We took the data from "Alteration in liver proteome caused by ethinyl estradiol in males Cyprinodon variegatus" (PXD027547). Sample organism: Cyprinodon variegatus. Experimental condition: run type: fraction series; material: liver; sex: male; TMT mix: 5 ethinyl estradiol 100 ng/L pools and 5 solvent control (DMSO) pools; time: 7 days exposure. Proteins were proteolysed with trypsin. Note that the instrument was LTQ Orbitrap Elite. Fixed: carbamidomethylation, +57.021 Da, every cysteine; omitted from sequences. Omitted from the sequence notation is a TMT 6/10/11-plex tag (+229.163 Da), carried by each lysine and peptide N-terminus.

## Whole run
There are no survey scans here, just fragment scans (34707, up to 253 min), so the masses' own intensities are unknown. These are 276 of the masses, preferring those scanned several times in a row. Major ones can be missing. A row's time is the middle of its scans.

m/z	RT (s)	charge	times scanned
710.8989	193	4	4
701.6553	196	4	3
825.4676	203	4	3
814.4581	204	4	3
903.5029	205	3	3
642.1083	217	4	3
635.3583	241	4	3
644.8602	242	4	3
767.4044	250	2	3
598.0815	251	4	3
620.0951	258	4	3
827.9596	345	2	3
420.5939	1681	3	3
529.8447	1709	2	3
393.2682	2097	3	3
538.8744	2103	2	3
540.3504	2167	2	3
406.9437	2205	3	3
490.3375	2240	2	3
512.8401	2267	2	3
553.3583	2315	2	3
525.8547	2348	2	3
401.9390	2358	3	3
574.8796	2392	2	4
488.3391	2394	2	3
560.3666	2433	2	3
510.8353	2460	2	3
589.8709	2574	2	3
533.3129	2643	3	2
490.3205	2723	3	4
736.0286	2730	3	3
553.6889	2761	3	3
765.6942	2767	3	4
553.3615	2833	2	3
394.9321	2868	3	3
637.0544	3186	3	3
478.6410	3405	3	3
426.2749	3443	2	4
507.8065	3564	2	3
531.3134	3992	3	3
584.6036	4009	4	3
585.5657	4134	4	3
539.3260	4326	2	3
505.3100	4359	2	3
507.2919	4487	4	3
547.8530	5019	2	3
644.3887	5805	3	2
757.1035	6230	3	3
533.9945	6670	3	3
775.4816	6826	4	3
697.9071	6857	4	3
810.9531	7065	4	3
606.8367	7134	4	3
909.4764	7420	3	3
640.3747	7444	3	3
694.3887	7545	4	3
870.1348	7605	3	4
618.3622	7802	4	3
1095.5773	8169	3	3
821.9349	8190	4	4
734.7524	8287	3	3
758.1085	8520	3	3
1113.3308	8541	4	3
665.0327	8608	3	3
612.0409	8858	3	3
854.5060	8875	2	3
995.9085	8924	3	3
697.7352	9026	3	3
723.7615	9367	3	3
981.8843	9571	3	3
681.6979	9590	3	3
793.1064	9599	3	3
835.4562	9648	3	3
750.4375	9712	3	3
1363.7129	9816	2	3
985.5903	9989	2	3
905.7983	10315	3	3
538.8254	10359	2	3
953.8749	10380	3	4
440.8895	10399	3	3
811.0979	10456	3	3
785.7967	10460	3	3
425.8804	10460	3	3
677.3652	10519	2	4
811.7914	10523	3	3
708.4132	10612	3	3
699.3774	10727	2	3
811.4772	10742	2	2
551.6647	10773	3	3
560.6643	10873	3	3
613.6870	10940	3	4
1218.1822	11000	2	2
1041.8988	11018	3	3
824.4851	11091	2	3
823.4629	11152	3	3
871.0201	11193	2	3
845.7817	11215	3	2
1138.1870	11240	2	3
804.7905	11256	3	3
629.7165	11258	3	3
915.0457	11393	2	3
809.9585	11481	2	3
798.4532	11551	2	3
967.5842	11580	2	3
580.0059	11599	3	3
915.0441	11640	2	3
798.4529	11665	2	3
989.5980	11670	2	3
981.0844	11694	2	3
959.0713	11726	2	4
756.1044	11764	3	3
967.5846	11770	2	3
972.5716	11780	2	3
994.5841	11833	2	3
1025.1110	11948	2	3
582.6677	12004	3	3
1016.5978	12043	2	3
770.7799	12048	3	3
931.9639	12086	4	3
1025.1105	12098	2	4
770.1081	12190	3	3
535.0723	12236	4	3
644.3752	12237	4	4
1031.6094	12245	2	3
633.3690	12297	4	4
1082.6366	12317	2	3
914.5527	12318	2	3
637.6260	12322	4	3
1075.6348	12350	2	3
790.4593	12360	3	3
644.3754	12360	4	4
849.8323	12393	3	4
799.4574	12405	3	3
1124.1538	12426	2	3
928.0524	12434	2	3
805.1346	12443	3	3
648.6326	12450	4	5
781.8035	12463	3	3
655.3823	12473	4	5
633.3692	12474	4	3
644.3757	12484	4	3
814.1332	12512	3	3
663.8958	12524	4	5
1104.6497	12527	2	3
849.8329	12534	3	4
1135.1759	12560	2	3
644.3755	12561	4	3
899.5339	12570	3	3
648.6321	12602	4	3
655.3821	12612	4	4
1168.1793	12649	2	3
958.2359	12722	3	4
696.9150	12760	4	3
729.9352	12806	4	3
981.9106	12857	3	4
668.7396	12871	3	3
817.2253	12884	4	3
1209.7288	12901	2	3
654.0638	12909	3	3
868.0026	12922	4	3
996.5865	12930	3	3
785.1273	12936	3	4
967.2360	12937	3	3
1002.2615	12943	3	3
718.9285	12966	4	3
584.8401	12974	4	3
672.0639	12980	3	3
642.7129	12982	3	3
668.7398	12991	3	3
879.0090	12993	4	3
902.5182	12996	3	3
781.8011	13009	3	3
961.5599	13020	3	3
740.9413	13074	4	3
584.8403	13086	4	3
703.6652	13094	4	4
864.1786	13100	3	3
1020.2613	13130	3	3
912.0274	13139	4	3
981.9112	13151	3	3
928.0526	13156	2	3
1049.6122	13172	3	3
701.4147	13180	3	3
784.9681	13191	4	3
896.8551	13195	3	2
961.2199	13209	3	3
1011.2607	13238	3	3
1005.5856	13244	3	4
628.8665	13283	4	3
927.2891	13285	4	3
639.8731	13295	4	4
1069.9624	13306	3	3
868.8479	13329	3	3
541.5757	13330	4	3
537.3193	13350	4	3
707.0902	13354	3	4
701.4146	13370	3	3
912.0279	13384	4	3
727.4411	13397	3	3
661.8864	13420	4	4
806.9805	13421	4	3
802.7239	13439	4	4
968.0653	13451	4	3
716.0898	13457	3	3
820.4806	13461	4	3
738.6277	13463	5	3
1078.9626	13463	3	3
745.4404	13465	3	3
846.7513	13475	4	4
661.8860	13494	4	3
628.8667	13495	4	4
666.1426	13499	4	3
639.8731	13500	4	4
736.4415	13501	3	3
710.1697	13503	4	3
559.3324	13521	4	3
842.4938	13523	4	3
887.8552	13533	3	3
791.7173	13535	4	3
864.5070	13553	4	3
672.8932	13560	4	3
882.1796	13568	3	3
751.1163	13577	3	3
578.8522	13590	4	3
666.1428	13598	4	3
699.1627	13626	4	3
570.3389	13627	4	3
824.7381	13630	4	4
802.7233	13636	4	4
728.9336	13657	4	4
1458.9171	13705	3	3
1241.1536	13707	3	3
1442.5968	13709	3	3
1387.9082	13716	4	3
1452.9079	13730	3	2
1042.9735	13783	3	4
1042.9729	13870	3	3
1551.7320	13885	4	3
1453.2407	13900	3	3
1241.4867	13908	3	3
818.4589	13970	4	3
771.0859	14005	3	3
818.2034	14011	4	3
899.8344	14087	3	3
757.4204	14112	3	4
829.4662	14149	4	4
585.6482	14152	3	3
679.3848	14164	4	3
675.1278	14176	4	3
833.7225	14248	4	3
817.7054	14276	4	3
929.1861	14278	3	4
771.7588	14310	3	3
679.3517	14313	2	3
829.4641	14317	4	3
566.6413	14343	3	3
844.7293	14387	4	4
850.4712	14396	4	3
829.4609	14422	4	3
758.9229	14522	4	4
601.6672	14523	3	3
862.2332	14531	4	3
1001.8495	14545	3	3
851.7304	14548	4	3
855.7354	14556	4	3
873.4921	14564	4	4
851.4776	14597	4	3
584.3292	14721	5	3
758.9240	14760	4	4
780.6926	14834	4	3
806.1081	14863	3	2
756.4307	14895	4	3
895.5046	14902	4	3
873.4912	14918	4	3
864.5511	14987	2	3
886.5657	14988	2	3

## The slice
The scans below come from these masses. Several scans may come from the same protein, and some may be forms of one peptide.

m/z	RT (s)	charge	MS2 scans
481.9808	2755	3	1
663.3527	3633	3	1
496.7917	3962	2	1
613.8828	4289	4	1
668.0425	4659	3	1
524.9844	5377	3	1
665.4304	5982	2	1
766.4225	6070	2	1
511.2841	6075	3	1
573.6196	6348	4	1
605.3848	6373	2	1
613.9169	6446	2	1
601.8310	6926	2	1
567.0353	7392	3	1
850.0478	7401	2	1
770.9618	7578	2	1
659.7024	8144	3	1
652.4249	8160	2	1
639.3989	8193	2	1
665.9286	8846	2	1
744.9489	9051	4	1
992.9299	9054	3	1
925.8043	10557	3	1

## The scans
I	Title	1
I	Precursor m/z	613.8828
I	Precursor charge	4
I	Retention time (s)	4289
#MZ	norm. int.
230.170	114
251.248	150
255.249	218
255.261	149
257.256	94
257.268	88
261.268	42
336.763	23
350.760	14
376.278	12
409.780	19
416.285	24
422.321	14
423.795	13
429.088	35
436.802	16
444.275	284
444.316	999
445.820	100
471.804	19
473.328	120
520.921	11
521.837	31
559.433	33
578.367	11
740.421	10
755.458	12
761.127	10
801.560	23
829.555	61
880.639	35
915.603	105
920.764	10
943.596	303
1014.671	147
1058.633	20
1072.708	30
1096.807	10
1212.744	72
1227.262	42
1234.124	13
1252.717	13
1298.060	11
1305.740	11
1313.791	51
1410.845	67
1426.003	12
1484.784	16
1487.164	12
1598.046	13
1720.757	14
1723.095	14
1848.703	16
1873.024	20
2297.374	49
Fragment ions: intact tag at 230.170 | b2++ at 350.760 | y1+ at 376.278 | y2+ at 473.328 | b5++ at 521.837 | a1+ at 559.433 | y6++ at 578.367 | y10++ at 755.458 | a3+ at 801.560 | b3+ at 829.555 | a4+ at 915.603 | b4+ at 943.596 | y7+ at 1212.744 | y8+ at 1313.791 | y9+ at 1410.845
Sequences that fit:
1) KIENVPTGPNNKPK (99%)
Protein: Peptidyl-prolyl cis-trans isomerase (A0A3Q2DMM9)

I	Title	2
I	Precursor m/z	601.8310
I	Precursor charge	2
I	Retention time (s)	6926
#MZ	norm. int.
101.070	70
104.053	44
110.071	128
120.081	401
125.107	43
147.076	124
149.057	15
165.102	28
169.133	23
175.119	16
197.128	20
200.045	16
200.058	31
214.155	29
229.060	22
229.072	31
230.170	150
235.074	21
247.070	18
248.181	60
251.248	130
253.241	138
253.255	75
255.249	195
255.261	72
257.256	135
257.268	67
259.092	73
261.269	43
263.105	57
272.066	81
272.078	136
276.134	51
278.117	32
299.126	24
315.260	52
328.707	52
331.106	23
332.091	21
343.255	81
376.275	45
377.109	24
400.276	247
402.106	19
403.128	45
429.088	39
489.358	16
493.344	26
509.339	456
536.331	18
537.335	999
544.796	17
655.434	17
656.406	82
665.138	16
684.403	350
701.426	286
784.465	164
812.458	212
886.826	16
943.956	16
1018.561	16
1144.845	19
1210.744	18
Fragment ions: imm(Q) at 101.070 | imm(M) at 104.053 | imm(H) at 110.071 | imm(F) at 120.081 | y1+ at 147.076 | intact tag at 230.170 | internal FQ at 276.134 | y2+ at 278.117 | a1+ at 315.260 | b1+ at 343.255 | b2+ at 400.276 | a3+ at 509.339 | b3+ at 537.335 | a4+ at 656.406 | b4+ at 684.403 | a5+ at 784.465 | b5+ at 812.458
Sequences that fit:
1) IGHFQLMQ (98%)
Protein: Isovaleryl-CoA dehydrogenase, mitochondrial (A0A3Q2E138)

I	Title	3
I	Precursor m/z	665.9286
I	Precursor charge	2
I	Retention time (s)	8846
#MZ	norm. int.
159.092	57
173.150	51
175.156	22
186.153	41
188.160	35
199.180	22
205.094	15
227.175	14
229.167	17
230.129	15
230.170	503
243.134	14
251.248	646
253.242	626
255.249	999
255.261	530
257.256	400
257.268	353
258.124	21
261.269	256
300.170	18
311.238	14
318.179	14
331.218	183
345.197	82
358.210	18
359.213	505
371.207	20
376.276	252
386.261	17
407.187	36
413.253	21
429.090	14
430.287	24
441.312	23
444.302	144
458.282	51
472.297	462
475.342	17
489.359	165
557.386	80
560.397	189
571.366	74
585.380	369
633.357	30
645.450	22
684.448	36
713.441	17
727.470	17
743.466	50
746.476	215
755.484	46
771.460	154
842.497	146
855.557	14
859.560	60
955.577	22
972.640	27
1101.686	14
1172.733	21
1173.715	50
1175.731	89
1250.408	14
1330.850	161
Fragment ions: imm(W) at 159.092 | intact tag at 230.170 | a1+ at 331.218 | b1+ at 359.213 | internal IWA at 371.207 | y1+ at 376.276 | internal LIW at 413.253 | y5++ at 430.287 | a2+ at 444.302 | b2+ at 472.297 | y2+ at 489.359 | a3+ at 557.386 | y3+ at 560.397 | b3+ at 585.380 | a4+ at 743.466 | y4+ at 746.476 | b4+ at 771.460 | b5+ at 842.497 | y5+ at 859.560 | b6+ at 955.577 | y6+ at 972.640 | p+ at 1330.850
Sequences that fit:
1) ELIWALK (85%)
Protein: Uncharacterized protein (A0A3Q2DL12)
Probably co-isolated: DLLLAVVK, charge 2, m/z 664.95; its peaks: b2+ at 458.282 | y2+ at 475.342 | b3+ at 571.366 | y4+ at 645.450 | b4+ at 684.448 | b5+ at 755.484

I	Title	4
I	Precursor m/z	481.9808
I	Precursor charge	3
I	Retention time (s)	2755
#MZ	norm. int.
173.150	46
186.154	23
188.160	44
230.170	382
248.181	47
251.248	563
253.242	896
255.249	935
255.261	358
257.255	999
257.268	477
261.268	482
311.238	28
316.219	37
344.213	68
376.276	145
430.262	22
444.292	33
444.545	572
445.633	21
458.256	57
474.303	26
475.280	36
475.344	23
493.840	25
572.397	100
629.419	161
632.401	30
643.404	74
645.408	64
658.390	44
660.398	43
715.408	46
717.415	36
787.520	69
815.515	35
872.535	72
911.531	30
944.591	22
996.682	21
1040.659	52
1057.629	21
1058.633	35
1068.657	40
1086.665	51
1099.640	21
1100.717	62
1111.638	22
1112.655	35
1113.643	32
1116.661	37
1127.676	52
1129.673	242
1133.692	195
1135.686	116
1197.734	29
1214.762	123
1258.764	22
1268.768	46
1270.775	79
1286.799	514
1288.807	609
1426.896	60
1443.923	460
Fragment ions: intact tag at 230.170 | a1+ at 316.219 | b1+ at 344.213 | y1+ at 376.276 | a2+ at 430.262 | b2+ at 458.256 | y2+ at 475.344 | y5++ at 493.840 | y3+ at 572.397 | y4+ at 629.419 | a3+ at 787.520 | b3+ at 815.515 | b4+ at 872.535 | a6+ at 1040.659 | b6+ at 1068.657 | y6+ at 1100.717 | p+ at 1443.923
Sequences that fit:
1) NNKGPVK (90%)
Protein: Protein disulfide-isomerase A4 (A0A3Q2CL01)

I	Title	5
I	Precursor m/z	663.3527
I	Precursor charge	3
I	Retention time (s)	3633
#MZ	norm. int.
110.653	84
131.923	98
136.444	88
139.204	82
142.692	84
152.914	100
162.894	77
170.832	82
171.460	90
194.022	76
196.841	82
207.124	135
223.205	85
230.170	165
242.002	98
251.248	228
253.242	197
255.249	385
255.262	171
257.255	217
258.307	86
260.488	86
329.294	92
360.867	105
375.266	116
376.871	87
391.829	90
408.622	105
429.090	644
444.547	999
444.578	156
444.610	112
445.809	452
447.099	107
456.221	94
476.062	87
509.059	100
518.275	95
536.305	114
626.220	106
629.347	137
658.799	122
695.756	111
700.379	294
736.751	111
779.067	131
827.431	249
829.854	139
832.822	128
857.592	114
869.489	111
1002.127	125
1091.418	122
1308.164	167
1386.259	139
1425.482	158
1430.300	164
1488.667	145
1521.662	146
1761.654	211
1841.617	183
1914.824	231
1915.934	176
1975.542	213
Fragment ions: intact tag at 230.170 | y2+ at 536.305 | b4+ at 629.347 | b5+ at 700.379 | y4+ at 827.431
Sequences that fit:
1) SPSQAVQPHYQCK (50%)
Protein: Si:ch211-197h24.6 (A0A3Q2CQ66), if the peptide is right

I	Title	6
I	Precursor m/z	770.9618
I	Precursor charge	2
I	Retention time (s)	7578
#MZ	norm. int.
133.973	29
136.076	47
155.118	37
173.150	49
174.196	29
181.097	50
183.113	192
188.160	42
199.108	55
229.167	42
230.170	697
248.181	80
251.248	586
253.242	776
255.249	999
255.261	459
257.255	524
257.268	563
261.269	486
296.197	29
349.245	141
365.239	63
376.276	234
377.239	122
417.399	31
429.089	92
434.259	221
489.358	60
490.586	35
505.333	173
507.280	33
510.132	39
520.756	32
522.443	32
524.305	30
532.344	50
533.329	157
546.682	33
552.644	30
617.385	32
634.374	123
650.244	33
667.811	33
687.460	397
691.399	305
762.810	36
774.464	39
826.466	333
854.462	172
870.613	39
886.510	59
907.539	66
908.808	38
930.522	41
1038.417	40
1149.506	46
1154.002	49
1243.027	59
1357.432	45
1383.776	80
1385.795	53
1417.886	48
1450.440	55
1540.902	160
Fragment ions: imm(Y) at 136.076 | intact tag at 230.170 | a1+ at 349.245 | y1+ at 376.276 | b1+ at 377.239 | b2+ at 434.259 | y2+ at 489.358 | a3+ at 505.333 | b3+ at 533.329 | b4+ at 634.374 | y4+ at 687.460 | b5+ at 691.399 | a6+ at 826.466 | b6+ at 854.462 | y6+ at 907.539
Sequences that fit:
1) FGVTGYPTLK (99%)
Protein: Protein disulfide-isomerase A4 (A0A3Q2CL01)

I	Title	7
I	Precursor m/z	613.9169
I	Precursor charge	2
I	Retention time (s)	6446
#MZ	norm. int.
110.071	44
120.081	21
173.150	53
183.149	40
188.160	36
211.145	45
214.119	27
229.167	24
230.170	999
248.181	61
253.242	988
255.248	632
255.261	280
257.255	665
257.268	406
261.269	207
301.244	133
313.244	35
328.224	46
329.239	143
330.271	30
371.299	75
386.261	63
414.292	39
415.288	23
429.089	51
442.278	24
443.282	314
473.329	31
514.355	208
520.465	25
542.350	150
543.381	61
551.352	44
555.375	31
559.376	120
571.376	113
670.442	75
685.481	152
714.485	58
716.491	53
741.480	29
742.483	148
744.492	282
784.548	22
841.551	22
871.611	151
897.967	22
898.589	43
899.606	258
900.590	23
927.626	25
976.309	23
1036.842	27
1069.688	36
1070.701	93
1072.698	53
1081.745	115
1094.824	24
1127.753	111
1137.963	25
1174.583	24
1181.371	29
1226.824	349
Fragment ions: -
Sequences that fit: unassigned

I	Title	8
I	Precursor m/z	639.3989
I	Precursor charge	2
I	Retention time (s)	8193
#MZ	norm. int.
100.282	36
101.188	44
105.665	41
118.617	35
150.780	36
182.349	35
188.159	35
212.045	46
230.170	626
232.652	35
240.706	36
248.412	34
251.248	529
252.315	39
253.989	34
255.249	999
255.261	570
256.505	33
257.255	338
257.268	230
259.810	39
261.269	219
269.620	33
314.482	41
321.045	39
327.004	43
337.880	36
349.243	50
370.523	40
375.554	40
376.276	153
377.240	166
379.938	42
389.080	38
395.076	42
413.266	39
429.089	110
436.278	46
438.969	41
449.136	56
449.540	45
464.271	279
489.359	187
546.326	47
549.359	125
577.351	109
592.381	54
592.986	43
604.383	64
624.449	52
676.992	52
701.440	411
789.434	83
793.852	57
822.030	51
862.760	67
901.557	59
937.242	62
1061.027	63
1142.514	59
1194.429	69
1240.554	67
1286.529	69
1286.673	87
Fragment ions: intact tag at 230.170 | a1+ at 349.243 | y1+ at 376.276 | b1+ at 377.240 | a2+ at 436.278 | b2+ at 464.271 | y2+ at 489.359 | a3+ at 549.359 | b3+ at 577.351 | y3+ at 604.383 | y4+ at 701.440 | b5+ at 789.434 | y6+ at 901.557
Sequences that fit:
1) FSIPDLK (98%)
Protein: V-type proton ATPase subunit C (ATP6V1C1, A0A3Q2EJK6)

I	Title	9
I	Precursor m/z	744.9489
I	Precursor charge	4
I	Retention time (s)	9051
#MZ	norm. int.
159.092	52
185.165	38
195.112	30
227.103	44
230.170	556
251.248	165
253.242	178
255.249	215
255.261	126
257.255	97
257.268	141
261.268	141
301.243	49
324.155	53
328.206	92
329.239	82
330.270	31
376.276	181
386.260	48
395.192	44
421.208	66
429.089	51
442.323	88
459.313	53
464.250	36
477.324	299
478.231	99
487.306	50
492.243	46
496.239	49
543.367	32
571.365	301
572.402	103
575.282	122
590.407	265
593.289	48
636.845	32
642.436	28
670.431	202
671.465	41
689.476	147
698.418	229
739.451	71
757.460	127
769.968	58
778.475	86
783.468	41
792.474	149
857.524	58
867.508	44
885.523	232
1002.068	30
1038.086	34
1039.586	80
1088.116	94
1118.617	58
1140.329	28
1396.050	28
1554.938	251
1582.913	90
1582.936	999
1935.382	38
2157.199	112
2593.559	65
Fragment ions: imm(W) at 159.092 | internal PP at 195.112 | internal PE at 227.103 | intact tag at 230.170 | a1+ at 301.243 | internal PPE at 324.155 | b1+ at 329.239 | y1+ at 376.276 | internal PPEA at 395.192 | internal PPPE at 421.208 | b2+ at 442.323 | y2-H2O+ at 459.313 | y2+ at 477.324 | internal PPPEA at 492.243 | internal PPEAT at 496.239 | a3+ at 543.367 | b3+ at 571.365 | y3-H2O+ at 572.402 | y3+ at 590.407 | internal PPPEAT at 593.289 | a4+ at 642.436 | b4+ at 670.431 | y4-H2O+ at 671.465 | y4+ at 689.476 | internal PGWK at 698.418 | b5-H2O+ at 739.451 | b5+ at 757.460 | a6+ at 857.524 | b6-H2O+ at 867.508 | b6+ at 885.523 | b14++ at 1002.068 | b16++ at 1088.116 | a10+ at 1554.938 | b10+ at 1582.936 | b16-H2O+ at 2157.199
Sequences that fit:
1) VLEVSQPGWKPPPEATLVLTK (99%)
Protein: Protein disulfide-isomerase A4 (A0A3Q2CL01)

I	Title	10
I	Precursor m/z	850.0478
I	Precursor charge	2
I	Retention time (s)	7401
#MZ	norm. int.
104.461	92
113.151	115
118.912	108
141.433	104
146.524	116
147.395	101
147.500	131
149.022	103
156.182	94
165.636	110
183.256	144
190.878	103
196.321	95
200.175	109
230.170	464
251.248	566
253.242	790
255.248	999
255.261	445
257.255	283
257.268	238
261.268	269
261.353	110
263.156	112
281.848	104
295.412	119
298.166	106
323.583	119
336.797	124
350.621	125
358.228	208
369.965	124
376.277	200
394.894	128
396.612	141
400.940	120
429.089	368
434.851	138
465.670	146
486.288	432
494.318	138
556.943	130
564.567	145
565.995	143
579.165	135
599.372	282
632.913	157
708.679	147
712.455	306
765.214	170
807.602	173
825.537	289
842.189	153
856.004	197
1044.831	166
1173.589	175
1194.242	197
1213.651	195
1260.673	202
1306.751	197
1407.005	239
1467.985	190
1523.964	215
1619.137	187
Fragment ions: intact tag at 230.170 | b1+ at 358.228 | y1+ at 376.277 | b2+ at 486.288 | y7++ at 494.318 | b3+ at 599.372 | b4+ at 712.455 | b5+ at 825.537
Sequences that fit:
1) QQILLATQVVK (90%)
Protein: T-complex protein 1 subunit epsilon (A0A3Q2CIH6)

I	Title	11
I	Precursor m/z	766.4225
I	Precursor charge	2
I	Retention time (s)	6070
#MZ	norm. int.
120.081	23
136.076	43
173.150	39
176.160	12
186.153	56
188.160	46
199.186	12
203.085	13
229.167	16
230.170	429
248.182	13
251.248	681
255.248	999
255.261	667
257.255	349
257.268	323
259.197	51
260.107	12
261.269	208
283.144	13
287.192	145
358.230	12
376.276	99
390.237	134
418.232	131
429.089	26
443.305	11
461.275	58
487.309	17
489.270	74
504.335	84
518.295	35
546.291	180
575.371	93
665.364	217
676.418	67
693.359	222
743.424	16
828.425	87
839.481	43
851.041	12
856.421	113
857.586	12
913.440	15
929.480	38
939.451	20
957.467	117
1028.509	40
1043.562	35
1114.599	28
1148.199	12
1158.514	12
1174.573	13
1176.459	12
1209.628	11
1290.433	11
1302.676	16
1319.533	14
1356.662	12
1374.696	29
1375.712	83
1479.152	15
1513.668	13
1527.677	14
Fragment ions: imm(F) at 120.081 | imm(Y) at 136.076 | intact tag at 230.170 | a1+ at 259.197 | internal MAG at 260.107 | b1+ at 287.192 | y1+ at 376.276 | a2+ at 390.237 | b2+ at 418.232 | a3+ at 461.275 | y2-NH3+ at 487.309 | b3+ at 489.270 | y2+ at 504.335 | a4+ at 518.295 | b4+ at 546.291 | y3+ at 575.371 | a5+ at 665.364 | y4+ at 676.418 | b5+ at 693.359 | a6+ at 828.425 | y5+ at 839.481 | b6+ at 856.421 | a7+ at 929.480 | b7-H2O+ at 939.451 | b7+ at 957.467 | b8+ at 1028.509 | y7+ at 1043.562 | y8+ at 1114.599
Sequences that fit:
1) GMAGFYTAQK (99%)
Protein: Isovaleryl-CoA dehydrogenase, mitochondrial (A0A3Q2E138)

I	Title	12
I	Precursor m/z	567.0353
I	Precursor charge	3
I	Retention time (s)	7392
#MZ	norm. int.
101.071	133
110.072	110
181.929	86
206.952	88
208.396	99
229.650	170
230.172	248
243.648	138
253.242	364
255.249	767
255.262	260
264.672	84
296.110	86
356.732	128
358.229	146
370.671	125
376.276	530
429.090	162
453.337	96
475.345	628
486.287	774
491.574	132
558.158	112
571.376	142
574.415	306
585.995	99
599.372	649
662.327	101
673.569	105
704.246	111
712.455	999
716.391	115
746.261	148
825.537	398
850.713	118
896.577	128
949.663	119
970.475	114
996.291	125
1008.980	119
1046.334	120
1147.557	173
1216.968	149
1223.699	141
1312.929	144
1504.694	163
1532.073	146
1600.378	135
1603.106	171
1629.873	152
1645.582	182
Same neutral mass as scan 10, at another charge and at about the same time. Recurring here: that scan's b1+, b2+, b3+, b4+, b5+ and y1+.
Fragment ions: imm(Q) at 101.071 | intact tag at 230.172 | b1+ at 358.229 | y1+ at 376.276 | y2+ at 475.345 | b2+ at 486.287 | a3+ at 571.376 | y3+ at 574.415 | b3+ at 599.372 | b4+ at 712.455 | b5+ at 825.537 | b6+ at 896.577
Sequences that fit:
1) QQILLATQVVK (99%)
Protein: T-complex protein 1 subunit epsilon (A0A3Q2CIH6)

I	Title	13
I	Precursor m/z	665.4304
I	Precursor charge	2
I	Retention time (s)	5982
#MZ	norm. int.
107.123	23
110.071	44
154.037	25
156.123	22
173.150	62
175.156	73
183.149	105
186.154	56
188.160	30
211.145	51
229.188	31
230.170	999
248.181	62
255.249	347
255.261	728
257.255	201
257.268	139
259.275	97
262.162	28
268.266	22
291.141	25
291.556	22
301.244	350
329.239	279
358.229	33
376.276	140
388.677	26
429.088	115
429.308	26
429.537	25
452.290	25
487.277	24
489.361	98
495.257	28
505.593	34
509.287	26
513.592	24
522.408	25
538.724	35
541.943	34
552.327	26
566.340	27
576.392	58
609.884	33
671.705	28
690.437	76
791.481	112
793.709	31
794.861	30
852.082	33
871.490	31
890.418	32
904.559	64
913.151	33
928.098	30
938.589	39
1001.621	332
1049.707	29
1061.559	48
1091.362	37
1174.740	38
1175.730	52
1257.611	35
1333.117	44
Fragment ions: intact tag at 230.170 | a1+ at 301.244 | b1+ at 329.239 | y1+ at 376.276 | y2+ at 489.361 | y3+ at 576.392 | y4+ at 690.437 | y5+ at 791.481 | y6+ at 904.559 | y7+ at 1001.621
Sequences that fit:
1) VPLTNSIK (99%)
Protein: a variant or close relative of Calcium-transporting ATPase (A0A3Q2G8D6)

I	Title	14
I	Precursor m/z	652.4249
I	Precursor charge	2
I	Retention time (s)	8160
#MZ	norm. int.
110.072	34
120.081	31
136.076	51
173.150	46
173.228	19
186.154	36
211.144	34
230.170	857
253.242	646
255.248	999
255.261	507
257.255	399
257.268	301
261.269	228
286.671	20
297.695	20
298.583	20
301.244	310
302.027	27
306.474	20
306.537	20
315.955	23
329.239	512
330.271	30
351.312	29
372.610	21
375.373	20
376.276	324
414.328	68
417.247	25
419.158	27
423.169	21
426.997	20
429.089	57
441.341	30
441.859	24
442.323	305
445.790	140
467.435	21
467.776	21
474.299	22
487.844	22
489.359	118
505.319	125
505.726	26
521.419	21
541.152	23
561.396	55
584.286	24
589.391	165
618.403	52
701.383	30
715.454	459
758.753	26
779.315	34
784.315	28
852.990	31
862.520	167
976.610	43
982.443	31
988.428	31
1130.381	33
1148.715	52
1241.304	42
Fragment ions: imm(F) at 120.081 | intact tag at 230.170 | a1+ at 301.244 | b1+ at 329.239 | y1+ at 376.276 | a2+ at 414.328 | b2+ at 442.323 | y2+ at 505.319 | a3+ at 561.396 | b3+ at 589.391 | y3+ at 618.403 | y4+ at 715.454 | y5+ at 862.520
Sequences that fit:
1) VIFPLEK (98%)
Protein: H/ACA ribonucleoprotein complex subunit DKC1 (A0A3Q2CS30)

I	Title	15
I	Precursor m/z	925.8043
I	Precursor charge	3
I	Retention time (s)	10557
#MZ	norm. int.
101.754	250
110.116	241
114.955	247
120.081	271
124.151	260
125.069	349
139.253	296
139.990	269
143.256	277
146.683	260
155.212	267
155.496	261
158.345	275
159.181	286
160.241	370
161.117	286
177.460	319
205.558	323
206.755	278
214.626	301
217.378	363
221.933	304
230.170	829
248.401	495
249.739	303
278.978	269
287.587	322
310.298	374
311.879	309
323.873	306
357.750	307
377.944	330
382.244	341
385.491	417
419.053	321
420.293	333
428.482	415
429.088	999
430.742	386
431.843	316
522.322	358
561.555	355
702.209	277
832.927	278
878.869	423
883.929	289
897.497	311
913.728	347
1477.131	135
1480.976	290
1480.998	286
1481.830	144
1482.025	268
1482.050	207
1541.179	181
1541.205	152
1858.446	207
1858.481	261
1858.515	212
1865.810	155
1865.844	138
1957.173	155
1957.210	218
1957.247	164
Fragment ions: -
Sequences that fit: no reliable match

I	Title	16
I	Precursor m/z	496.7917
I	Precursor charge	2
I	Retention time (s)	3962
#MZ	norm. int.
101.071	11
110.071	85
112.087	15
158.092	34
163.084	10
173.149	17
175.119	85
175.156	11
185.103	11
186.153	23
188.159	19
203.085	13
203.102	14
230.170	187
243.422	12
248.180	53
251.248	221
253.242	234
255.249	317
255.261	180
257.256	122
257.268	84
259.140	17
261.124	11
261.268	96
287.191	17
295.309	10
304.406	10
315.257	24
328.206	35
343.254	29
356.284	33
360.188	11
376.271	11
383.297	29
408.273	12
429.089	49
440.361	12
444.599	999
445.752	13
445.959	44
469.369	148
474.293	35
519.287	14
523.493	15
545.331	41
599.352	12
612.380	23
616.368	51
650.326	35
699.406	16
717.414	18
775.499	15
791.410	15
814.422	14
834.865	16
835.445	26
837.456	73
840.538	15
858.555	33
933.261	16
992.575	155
Fragment ions: imm(R-NH3) at 112.087 | y1-NH3+ at 158.092 | y1+ at 175.119 | intact tag at 230.170 | y2-NH3+ at 259.140 | a1+ at 315.257 | b1+ at 343.254 | y3-NH3+ at 360.188 | b2+ at 474.293 | y5+ at 519.287 | b3+ at 545.331 | b4+ at 616.368 | y6+ at 650.326 | b5-H2O+ at 699.406 | b5+ at 717.414 | p+ at 992.575
Sequences that fit:
1) LMAATTR (85%)
Protein: V-type proton ATPase subunit C (ATP6V1C1, A0A3Q2EJK6)

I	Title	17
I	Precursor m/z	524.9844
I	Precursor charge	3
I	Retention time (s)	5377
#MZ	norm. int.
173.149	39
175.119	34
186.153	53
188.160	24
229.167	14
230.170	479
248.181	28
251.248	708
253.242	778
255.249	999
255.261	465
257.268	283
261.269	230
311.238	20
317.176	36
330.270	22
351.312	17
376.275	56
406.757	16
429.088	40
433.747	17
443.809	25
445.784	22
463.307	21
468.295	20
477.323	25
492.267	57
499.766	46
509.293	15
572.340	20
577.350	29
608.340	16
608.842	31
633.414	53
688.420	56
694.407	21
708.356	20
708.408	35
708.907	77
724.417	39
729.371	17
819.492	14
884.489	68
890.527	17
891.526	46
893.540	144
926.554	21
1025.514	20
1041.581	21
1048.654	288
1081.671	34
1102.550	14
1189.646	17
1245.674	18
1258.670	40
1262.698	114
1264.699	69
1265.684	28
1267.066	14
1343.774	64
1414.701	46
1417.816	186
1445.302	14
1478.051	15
Fragment ions: intact tag at 230.170 | y1+ at 376.275 | y2+ at 463.307 | b2+ at 492.267 | y3+ at 577.350 | y4+ at 724.417 | y5+ at 1081.671
Sequences that fit:
1) FDKFNSK (90%)
Protein: AMP deaminase (A0A3Q2DQ73)

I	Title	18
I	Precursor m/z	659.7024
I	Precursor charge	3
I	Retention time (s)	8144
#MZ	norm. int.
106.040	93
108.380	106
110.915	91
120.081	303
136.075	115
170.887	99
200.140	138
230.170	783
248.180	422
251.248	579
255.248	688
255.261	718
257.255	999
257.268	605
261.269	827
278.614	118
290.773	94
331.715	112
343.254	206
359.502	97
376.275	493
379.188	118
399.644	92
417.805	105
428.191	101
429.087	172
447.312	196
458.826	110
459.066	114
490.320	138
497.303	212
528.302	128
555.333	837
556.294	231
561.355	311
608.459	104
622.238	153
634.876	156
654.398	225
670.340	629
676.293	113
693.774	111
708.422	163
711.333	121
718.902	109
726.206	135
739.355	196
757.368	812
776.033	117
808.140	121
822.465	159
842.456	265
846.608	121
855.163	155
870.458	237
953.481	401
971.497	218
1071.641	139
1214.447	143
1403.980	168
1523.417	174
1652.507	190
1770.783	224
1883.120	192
Fragment ions: imm(F) at 120.081 | imm(Y) at 136.075 | intact tag at 230.170 | y1+ at 376.275 | y2+ at 447.312 | a2+ at 528.302 | b2+ at 556.294 | y3+ at 561.355 | b3+ at 670.340 | y4+ at 708.422 | b4-H2O+ at 739.355 | b4+ at 757.368 | y5+ at 822.465 | a5+ at 842.456 | b5+ at 870.458 | b6-H2O+ at 953.481 | b6+ at 971.497
Sequences that fit:
1) YYNSITAINFNAK (99%)
Protein: Vitellogenin 3, phosvitinless (A0A3Q2CDP0)

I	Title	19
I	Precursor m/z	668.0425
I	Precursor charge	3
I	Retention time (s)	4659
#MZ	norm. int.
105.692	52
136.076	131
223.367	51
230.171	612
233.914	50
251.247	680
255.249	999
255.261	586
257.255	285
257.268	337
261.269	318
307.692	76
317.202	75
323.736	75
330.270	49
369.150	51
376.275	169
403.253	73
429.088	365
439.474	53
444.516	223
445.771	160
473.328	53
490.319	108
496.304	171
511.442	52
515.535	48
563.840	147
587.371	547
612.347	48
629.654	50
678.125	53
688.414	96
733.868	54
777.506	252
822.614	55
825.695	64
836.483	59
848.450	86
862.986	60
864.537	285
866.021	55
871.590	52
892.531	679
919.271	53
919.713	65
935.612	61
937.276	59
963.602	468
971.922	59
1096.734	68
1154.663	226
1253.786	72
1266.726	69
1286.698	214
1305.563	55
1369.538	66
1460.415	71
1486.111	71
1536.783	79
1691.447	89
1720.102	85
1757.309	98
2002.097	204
Fragment ions: imm(Y) at 136.076 | intact tag at 230.171 | y1+ at 376.275 | b3++ at 403.253 | y2+ at 490.319 | b5++ at 496.304 | y3+ at 587.371 | y4+ at 688.414 | a3+ at 777.506 | y5+ at 848.450 | a4+ at 864.537 | b4+ at 892.531 | b6+ at 1154.663 | p+ at 2002.097
Sequences that fit:
1) KSMSVYCTPNK (98%)
Protein: Calcium-transporting ATPase (A0A3Q2G8D6)

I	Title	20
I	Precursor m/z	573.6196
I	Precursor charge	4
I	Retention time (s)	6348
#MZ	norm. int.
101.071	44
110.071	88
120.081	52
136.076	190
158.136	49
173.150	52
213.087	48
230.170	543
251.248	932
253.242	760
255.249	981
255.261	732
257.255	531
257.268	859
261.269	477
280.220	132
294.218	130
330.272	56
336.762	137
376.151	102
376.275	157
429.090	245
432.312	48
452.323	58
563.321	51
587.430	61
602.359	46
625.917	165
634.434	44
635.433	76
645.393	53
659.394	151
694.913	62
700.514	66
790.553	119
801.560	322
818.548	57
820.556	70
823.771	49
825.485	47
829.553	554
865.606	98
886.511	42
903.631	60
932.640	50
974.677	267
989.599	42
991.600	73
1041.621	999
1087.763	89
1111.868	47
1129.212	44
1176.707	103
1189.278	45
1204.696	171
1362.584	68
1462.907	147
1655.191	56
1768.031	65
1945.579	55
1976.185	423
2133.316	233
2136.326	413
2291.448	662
Fragment ions: imm(Y) at 136.076 | intact tag at 230.170 | b1++ at 294.218 | internal PDY at 376.151 | y1+ at 376.275 | y4++ at 452.323 | b1+ at 587.430 | y7++ at 625.917 | b7++ at 659.394 | b8++ at 694.913 | b2+ at 700.514 | y3+ at 790.553 | a3+ at 801.560 | b3+ at 829.553 | y4+ at 903.631 | y5+ at 974.677 | b5+ at 1041.621 | y6+ at 1087.763 | a6+ at 1176.707 | b6+ at 1204.696 | y9+ at 1462.907 | p+ at 2291.448
Sequences that fit:
1) KLEPDYLALGKK (99%)
Protein: Protein disulfide-isomerase A4 (A0A3Q2CL01)

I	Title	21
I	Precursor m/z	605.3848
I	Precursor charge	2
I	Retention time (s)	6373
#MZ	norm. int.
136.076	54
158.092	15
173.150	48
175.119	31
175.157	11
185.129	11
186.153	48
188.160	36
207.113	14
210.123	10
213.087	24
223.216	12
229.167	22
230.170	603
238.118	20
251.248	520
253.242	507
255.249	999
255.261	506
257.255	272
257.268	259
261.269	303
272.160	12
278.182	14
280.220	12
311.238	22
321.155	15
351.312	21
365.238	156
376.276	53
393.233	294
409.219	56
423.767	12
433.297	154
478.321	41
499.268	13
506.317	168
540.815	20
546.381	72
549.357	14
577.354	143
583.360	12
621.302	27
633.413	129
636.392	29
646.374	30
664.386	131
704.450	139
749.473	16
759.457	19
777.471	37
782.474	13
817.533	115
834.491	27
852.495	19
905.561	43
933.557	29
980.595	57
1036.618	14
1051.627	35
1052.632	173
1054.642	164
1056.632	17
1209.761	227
Fragment ions: imm(Y) at 136.076 | intact tag at 230.170 | internal LAS at 272.160 | a1+ at 365.238 | y1+ at 376.276 | b1+ at 393.233 | y2+ at 433.297 | a2+ at 478.321 | b2+ at 506.317 | y3+ at 546.381 | a3+ at 549.357 | b3+ at 577.354 | y4+ at 633.413 | a4+ at 636.392 | b4-H2O+ at 646.374 | b4+ at 664.386 | y5+ at 704.450 | a5+ at 749.473 | b5-H2O+ at 759.457 | b5+ at 777.471 | y6+ at 817.533 | b6+ at 834.491 | p+ at 1209.761
Sequences that fit:
1) YLASLGK (99%)
Protein: Direct IAP-binding protein with low pI (A0A3Q2GMS0)

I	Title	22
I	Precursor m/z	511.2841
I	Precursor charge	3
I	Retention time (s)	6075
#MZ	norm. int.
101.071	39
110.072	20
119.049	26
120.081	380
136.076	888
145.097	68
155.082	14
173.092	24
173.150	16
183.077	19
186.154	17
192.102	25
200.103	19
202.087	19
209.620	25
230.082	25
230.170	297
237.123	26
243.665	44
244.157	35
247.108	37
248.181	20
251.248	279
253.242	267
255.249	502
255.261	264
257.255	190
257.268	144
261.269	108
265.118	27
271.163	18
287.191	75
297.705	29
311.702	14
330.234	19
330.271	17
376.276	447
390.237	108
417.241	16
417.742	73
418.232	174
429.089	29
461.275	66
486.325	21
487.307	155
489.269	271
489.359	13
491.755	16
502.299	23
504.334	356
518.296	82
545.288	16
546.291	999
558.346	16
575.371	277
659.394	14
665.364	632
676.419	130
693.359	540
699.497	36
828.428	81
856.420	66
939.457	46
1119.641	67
The same neutral mass as scan 11, at another charge and at about the same time. Shared peaks include that scan's b3+, b4+, b5+, b6+, y1+, y2+, y3+ and y4+.
Fragment ions: imm(Q) at 101.071 | imm(F) at 120.081 | imm(Y) at 136.076 | internal TA-CO at 145.097 | internal TA-H2O at 155.082 | internal TA at 173.092 | internal AQ at 200.103 | intact tag at 230.170 | internal YT-CO at 237.123 | y2-NH3++ at 244.157 | internal YT-H2O at 247.108 | internal YT at 265.118 | b1+ at 287.191 | y1+ at 376.276 | a2+ at 390.237 | b2+ at 418.232 | a3+ at 461.275 | y2-H2O+ at 486.325 | y2-NH3+ at 487.307 | b3+ at 489.269 | y2+ at 504.334 | a4+ at 518.296 | b4+ at 546.291 | y3-NH3+ at 558.346 | y3+ at 575.371 | y4-NH3+ at 659.394 | a5+ at 665.364 | y4+ at 676.419 | b5+ at 693.359 | a6+ at 828.428 | b6+ at 856.420 | b7-H2O+ at 939.457
Sequences that fit:
1) GMAGFYTAQK (99%)
Protein: Isovaleryl-CoA dehydrogenase, mitochondrial (A0A3Q2E138)

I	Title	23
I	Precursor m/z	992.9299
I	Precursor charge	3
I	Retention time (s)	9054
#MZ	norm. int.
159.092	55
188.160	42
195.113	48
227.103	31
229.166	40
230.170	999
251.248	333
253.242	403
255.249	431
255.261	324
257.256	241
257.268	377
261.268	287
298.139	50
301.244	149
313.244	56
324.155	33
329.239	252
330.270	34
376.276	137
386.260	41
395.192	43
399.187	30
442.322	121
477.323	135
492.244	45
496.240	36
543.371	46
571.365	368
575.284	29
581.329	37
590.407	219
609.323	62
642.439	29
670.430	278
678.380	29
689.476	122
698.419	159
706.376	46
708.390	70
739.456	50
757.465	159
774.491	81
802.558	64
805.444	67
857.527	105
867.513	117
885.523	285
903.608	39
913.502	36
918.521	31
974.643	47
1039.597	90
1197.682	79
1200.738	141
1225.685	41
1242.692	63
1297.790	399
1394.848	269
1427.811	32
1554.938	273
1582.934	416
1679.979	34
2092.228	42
The same neutral mass as scan 9, in a different charge state and at about the same time. Shared peaks include that scan's b4+, b5+, b6+, b10+, y1+, y2+, y3+ and y4+.
Fragment ions: imm(W) at 159.092 | internal PP at 195.113 | internal PE at 227.103 | intact tag at 230.170 | internal PEA at 298.139 | a1+ at 301.244 | internal PPE at 324.155 | b1+ at 329.239 | y1+ at 376.276 | internal PPEA at 395.192 | internal PEAT at 399.187 | b2+ at 442.322 | y2+ at 477.323 | internal PPPEA at 492.244 | internal PPEAT at 496.240 | a3+ at 543.371 | b3+ at 571.365 | y3+ at 590.407 | internal PPEATL at 609.323 | a4+ at 642.439 | b4+ at 670.430 | y4+ at 689.476 | internal PGWK at 698.419 | b5-H2O+ at 739.456 | b5+ at 757.465 | y5+ at 802.558 | a6+ at 857.527 | b6-H2O+ at 867.513 | b6+ at 885.523 | y6+ at 903.608 | y7+ at 974.643 | b8+ at 1039.597 | a9+ at 1197.682 | y9+ at 1200.738 | b9+ at 1225.685 | y10+ at 1297.790 | y11+ at 1394.848 | a10+ at 1554.938 | b10+ at 1582.934 | b11+ at 1679.979
Sequences that fit:
1) VLEVSQPGWKPPPEATLVLTK (99%)
Protein: Protein disulfide-isomerase A4 (A0A3Q2CL01)

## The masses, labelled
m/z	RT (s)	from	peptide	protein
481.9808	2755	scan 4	NNKGPVK	Protein disulfide-isomerase A4 (A0A3Q2CL01)
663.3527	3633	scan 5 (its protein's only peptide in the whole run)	SPSQAVQPHYQCK (uncertain)	Si:ch211-197h24.6 (A0A3Q2CQ66), if the peptide is right (rests on one peptide)
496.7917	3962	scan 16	LMAATTR	ATP6V1C1
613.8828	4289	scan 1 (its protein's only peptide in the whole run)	KIENVPTGPNNKPK	Peptidyl-prolyl cis-trans isomerase (A0A3Q2DMM9) (rests on one peptide)
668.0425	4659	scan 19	KSMSVYCTPNK	Calcium-transporting ATPase (A0A3Q2G8D6)
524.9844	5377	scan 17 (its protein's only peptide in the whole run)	FDKFNSK	AMP deaminase (A0A3Q2DQ73) (rests on one peptide)
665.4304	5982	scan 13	VPLTNSIK	a variant or close relative of Calcium-transporting ATPase (A0A3Q2G8D6)
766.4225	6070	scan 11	GMAGFYTAQK	Isovaleryl-CoA dehydrogenase, mitochondrial (A0A3Q2E138)
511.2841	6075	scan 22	GMAGFYTAQK	Isovaleryl-CoA dehydrogenase, mitochondrial (A0A3Q2E138)
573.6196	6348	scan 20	KLEPDYLALGKK	Protein disulfide-isomerase A4 (A0A3Q2CL01)
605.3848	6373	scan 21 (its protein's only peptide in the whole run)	YLASLGK	Direct IAP-binding protein with low pI (A0A3Q2GMS0) (rests on one peptide)
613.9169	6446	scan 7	no label	-
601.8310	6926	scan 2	IGHFQLMQ	Isovaleryl-CoA dehydrogenase, mitochondrial (A0A3Q2E138)
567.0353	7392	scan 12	QQILLATQVVK	T-complex protein 1 subunit epsilon (A0A3Q2CIH6)
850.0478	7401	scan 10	QQILLATQVVK	T-complex protein 1 subunit epsilon (A0A3Q2CIH6)
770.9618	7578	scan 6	FGVTGYPTLK	Protein disulfide-isomerase A4 (A0A3Q2CL01)
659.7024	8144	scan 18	YYNSITAINFNAK	Vitellogenin 3, phosvitinless (A0A3Q2CDP0)
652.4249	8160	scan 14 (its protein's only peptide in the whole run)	VIFPLEK	H/ACA ribonucleoprotein complex subunit DKC1 (A0A3Q2CS30) (rests on one peptide)
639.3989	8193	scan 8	FSIPDLK	ATP6V1C1
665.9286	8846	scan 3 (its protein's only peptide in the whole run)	ELIWALK	Uncharacterized protein (A0A3Q2DL12) (rests on one peptide)
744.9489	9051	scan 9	VLEVSQPGWKPPPEATLVLTK	Protein disulfide-isomerase A4 (A0A3Q2CL01)
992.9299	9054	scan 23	VLEVSQPGWKPPPEATLVLTK	Protein disulfide-isomerase A4 (A0A3Q2CL01)
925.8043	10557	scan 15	no label	-

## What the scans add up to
- Scans 2, 11 and 22: 2 peptides of Isovaleryl-CoA dehydrogenase, mitochondrial (A0A3Q2E138). These scans cover residues 232-241 and 318-325 of its 425 residues.
- Scans 4, 6, 9, 20 and 23: 4 peptides of Protein disulfide-isomerase A4 (A0A3Q2CL01). These scans cover residues 156-176, 239-248, 514-520 and 552-563 of its 636 residues.
- Scans 8 and 16: 2 peptides of V-type proton ATPase subunit C (ATP6V1C1, A0A3Q2EJK6). These scans cover residues 22-28 and 38-44 of its 383 residues.
- Scans 13 and 19: 2 peptides of Calcium-transporting ATPase (A0A3Q2G8D6) or of its close relatives.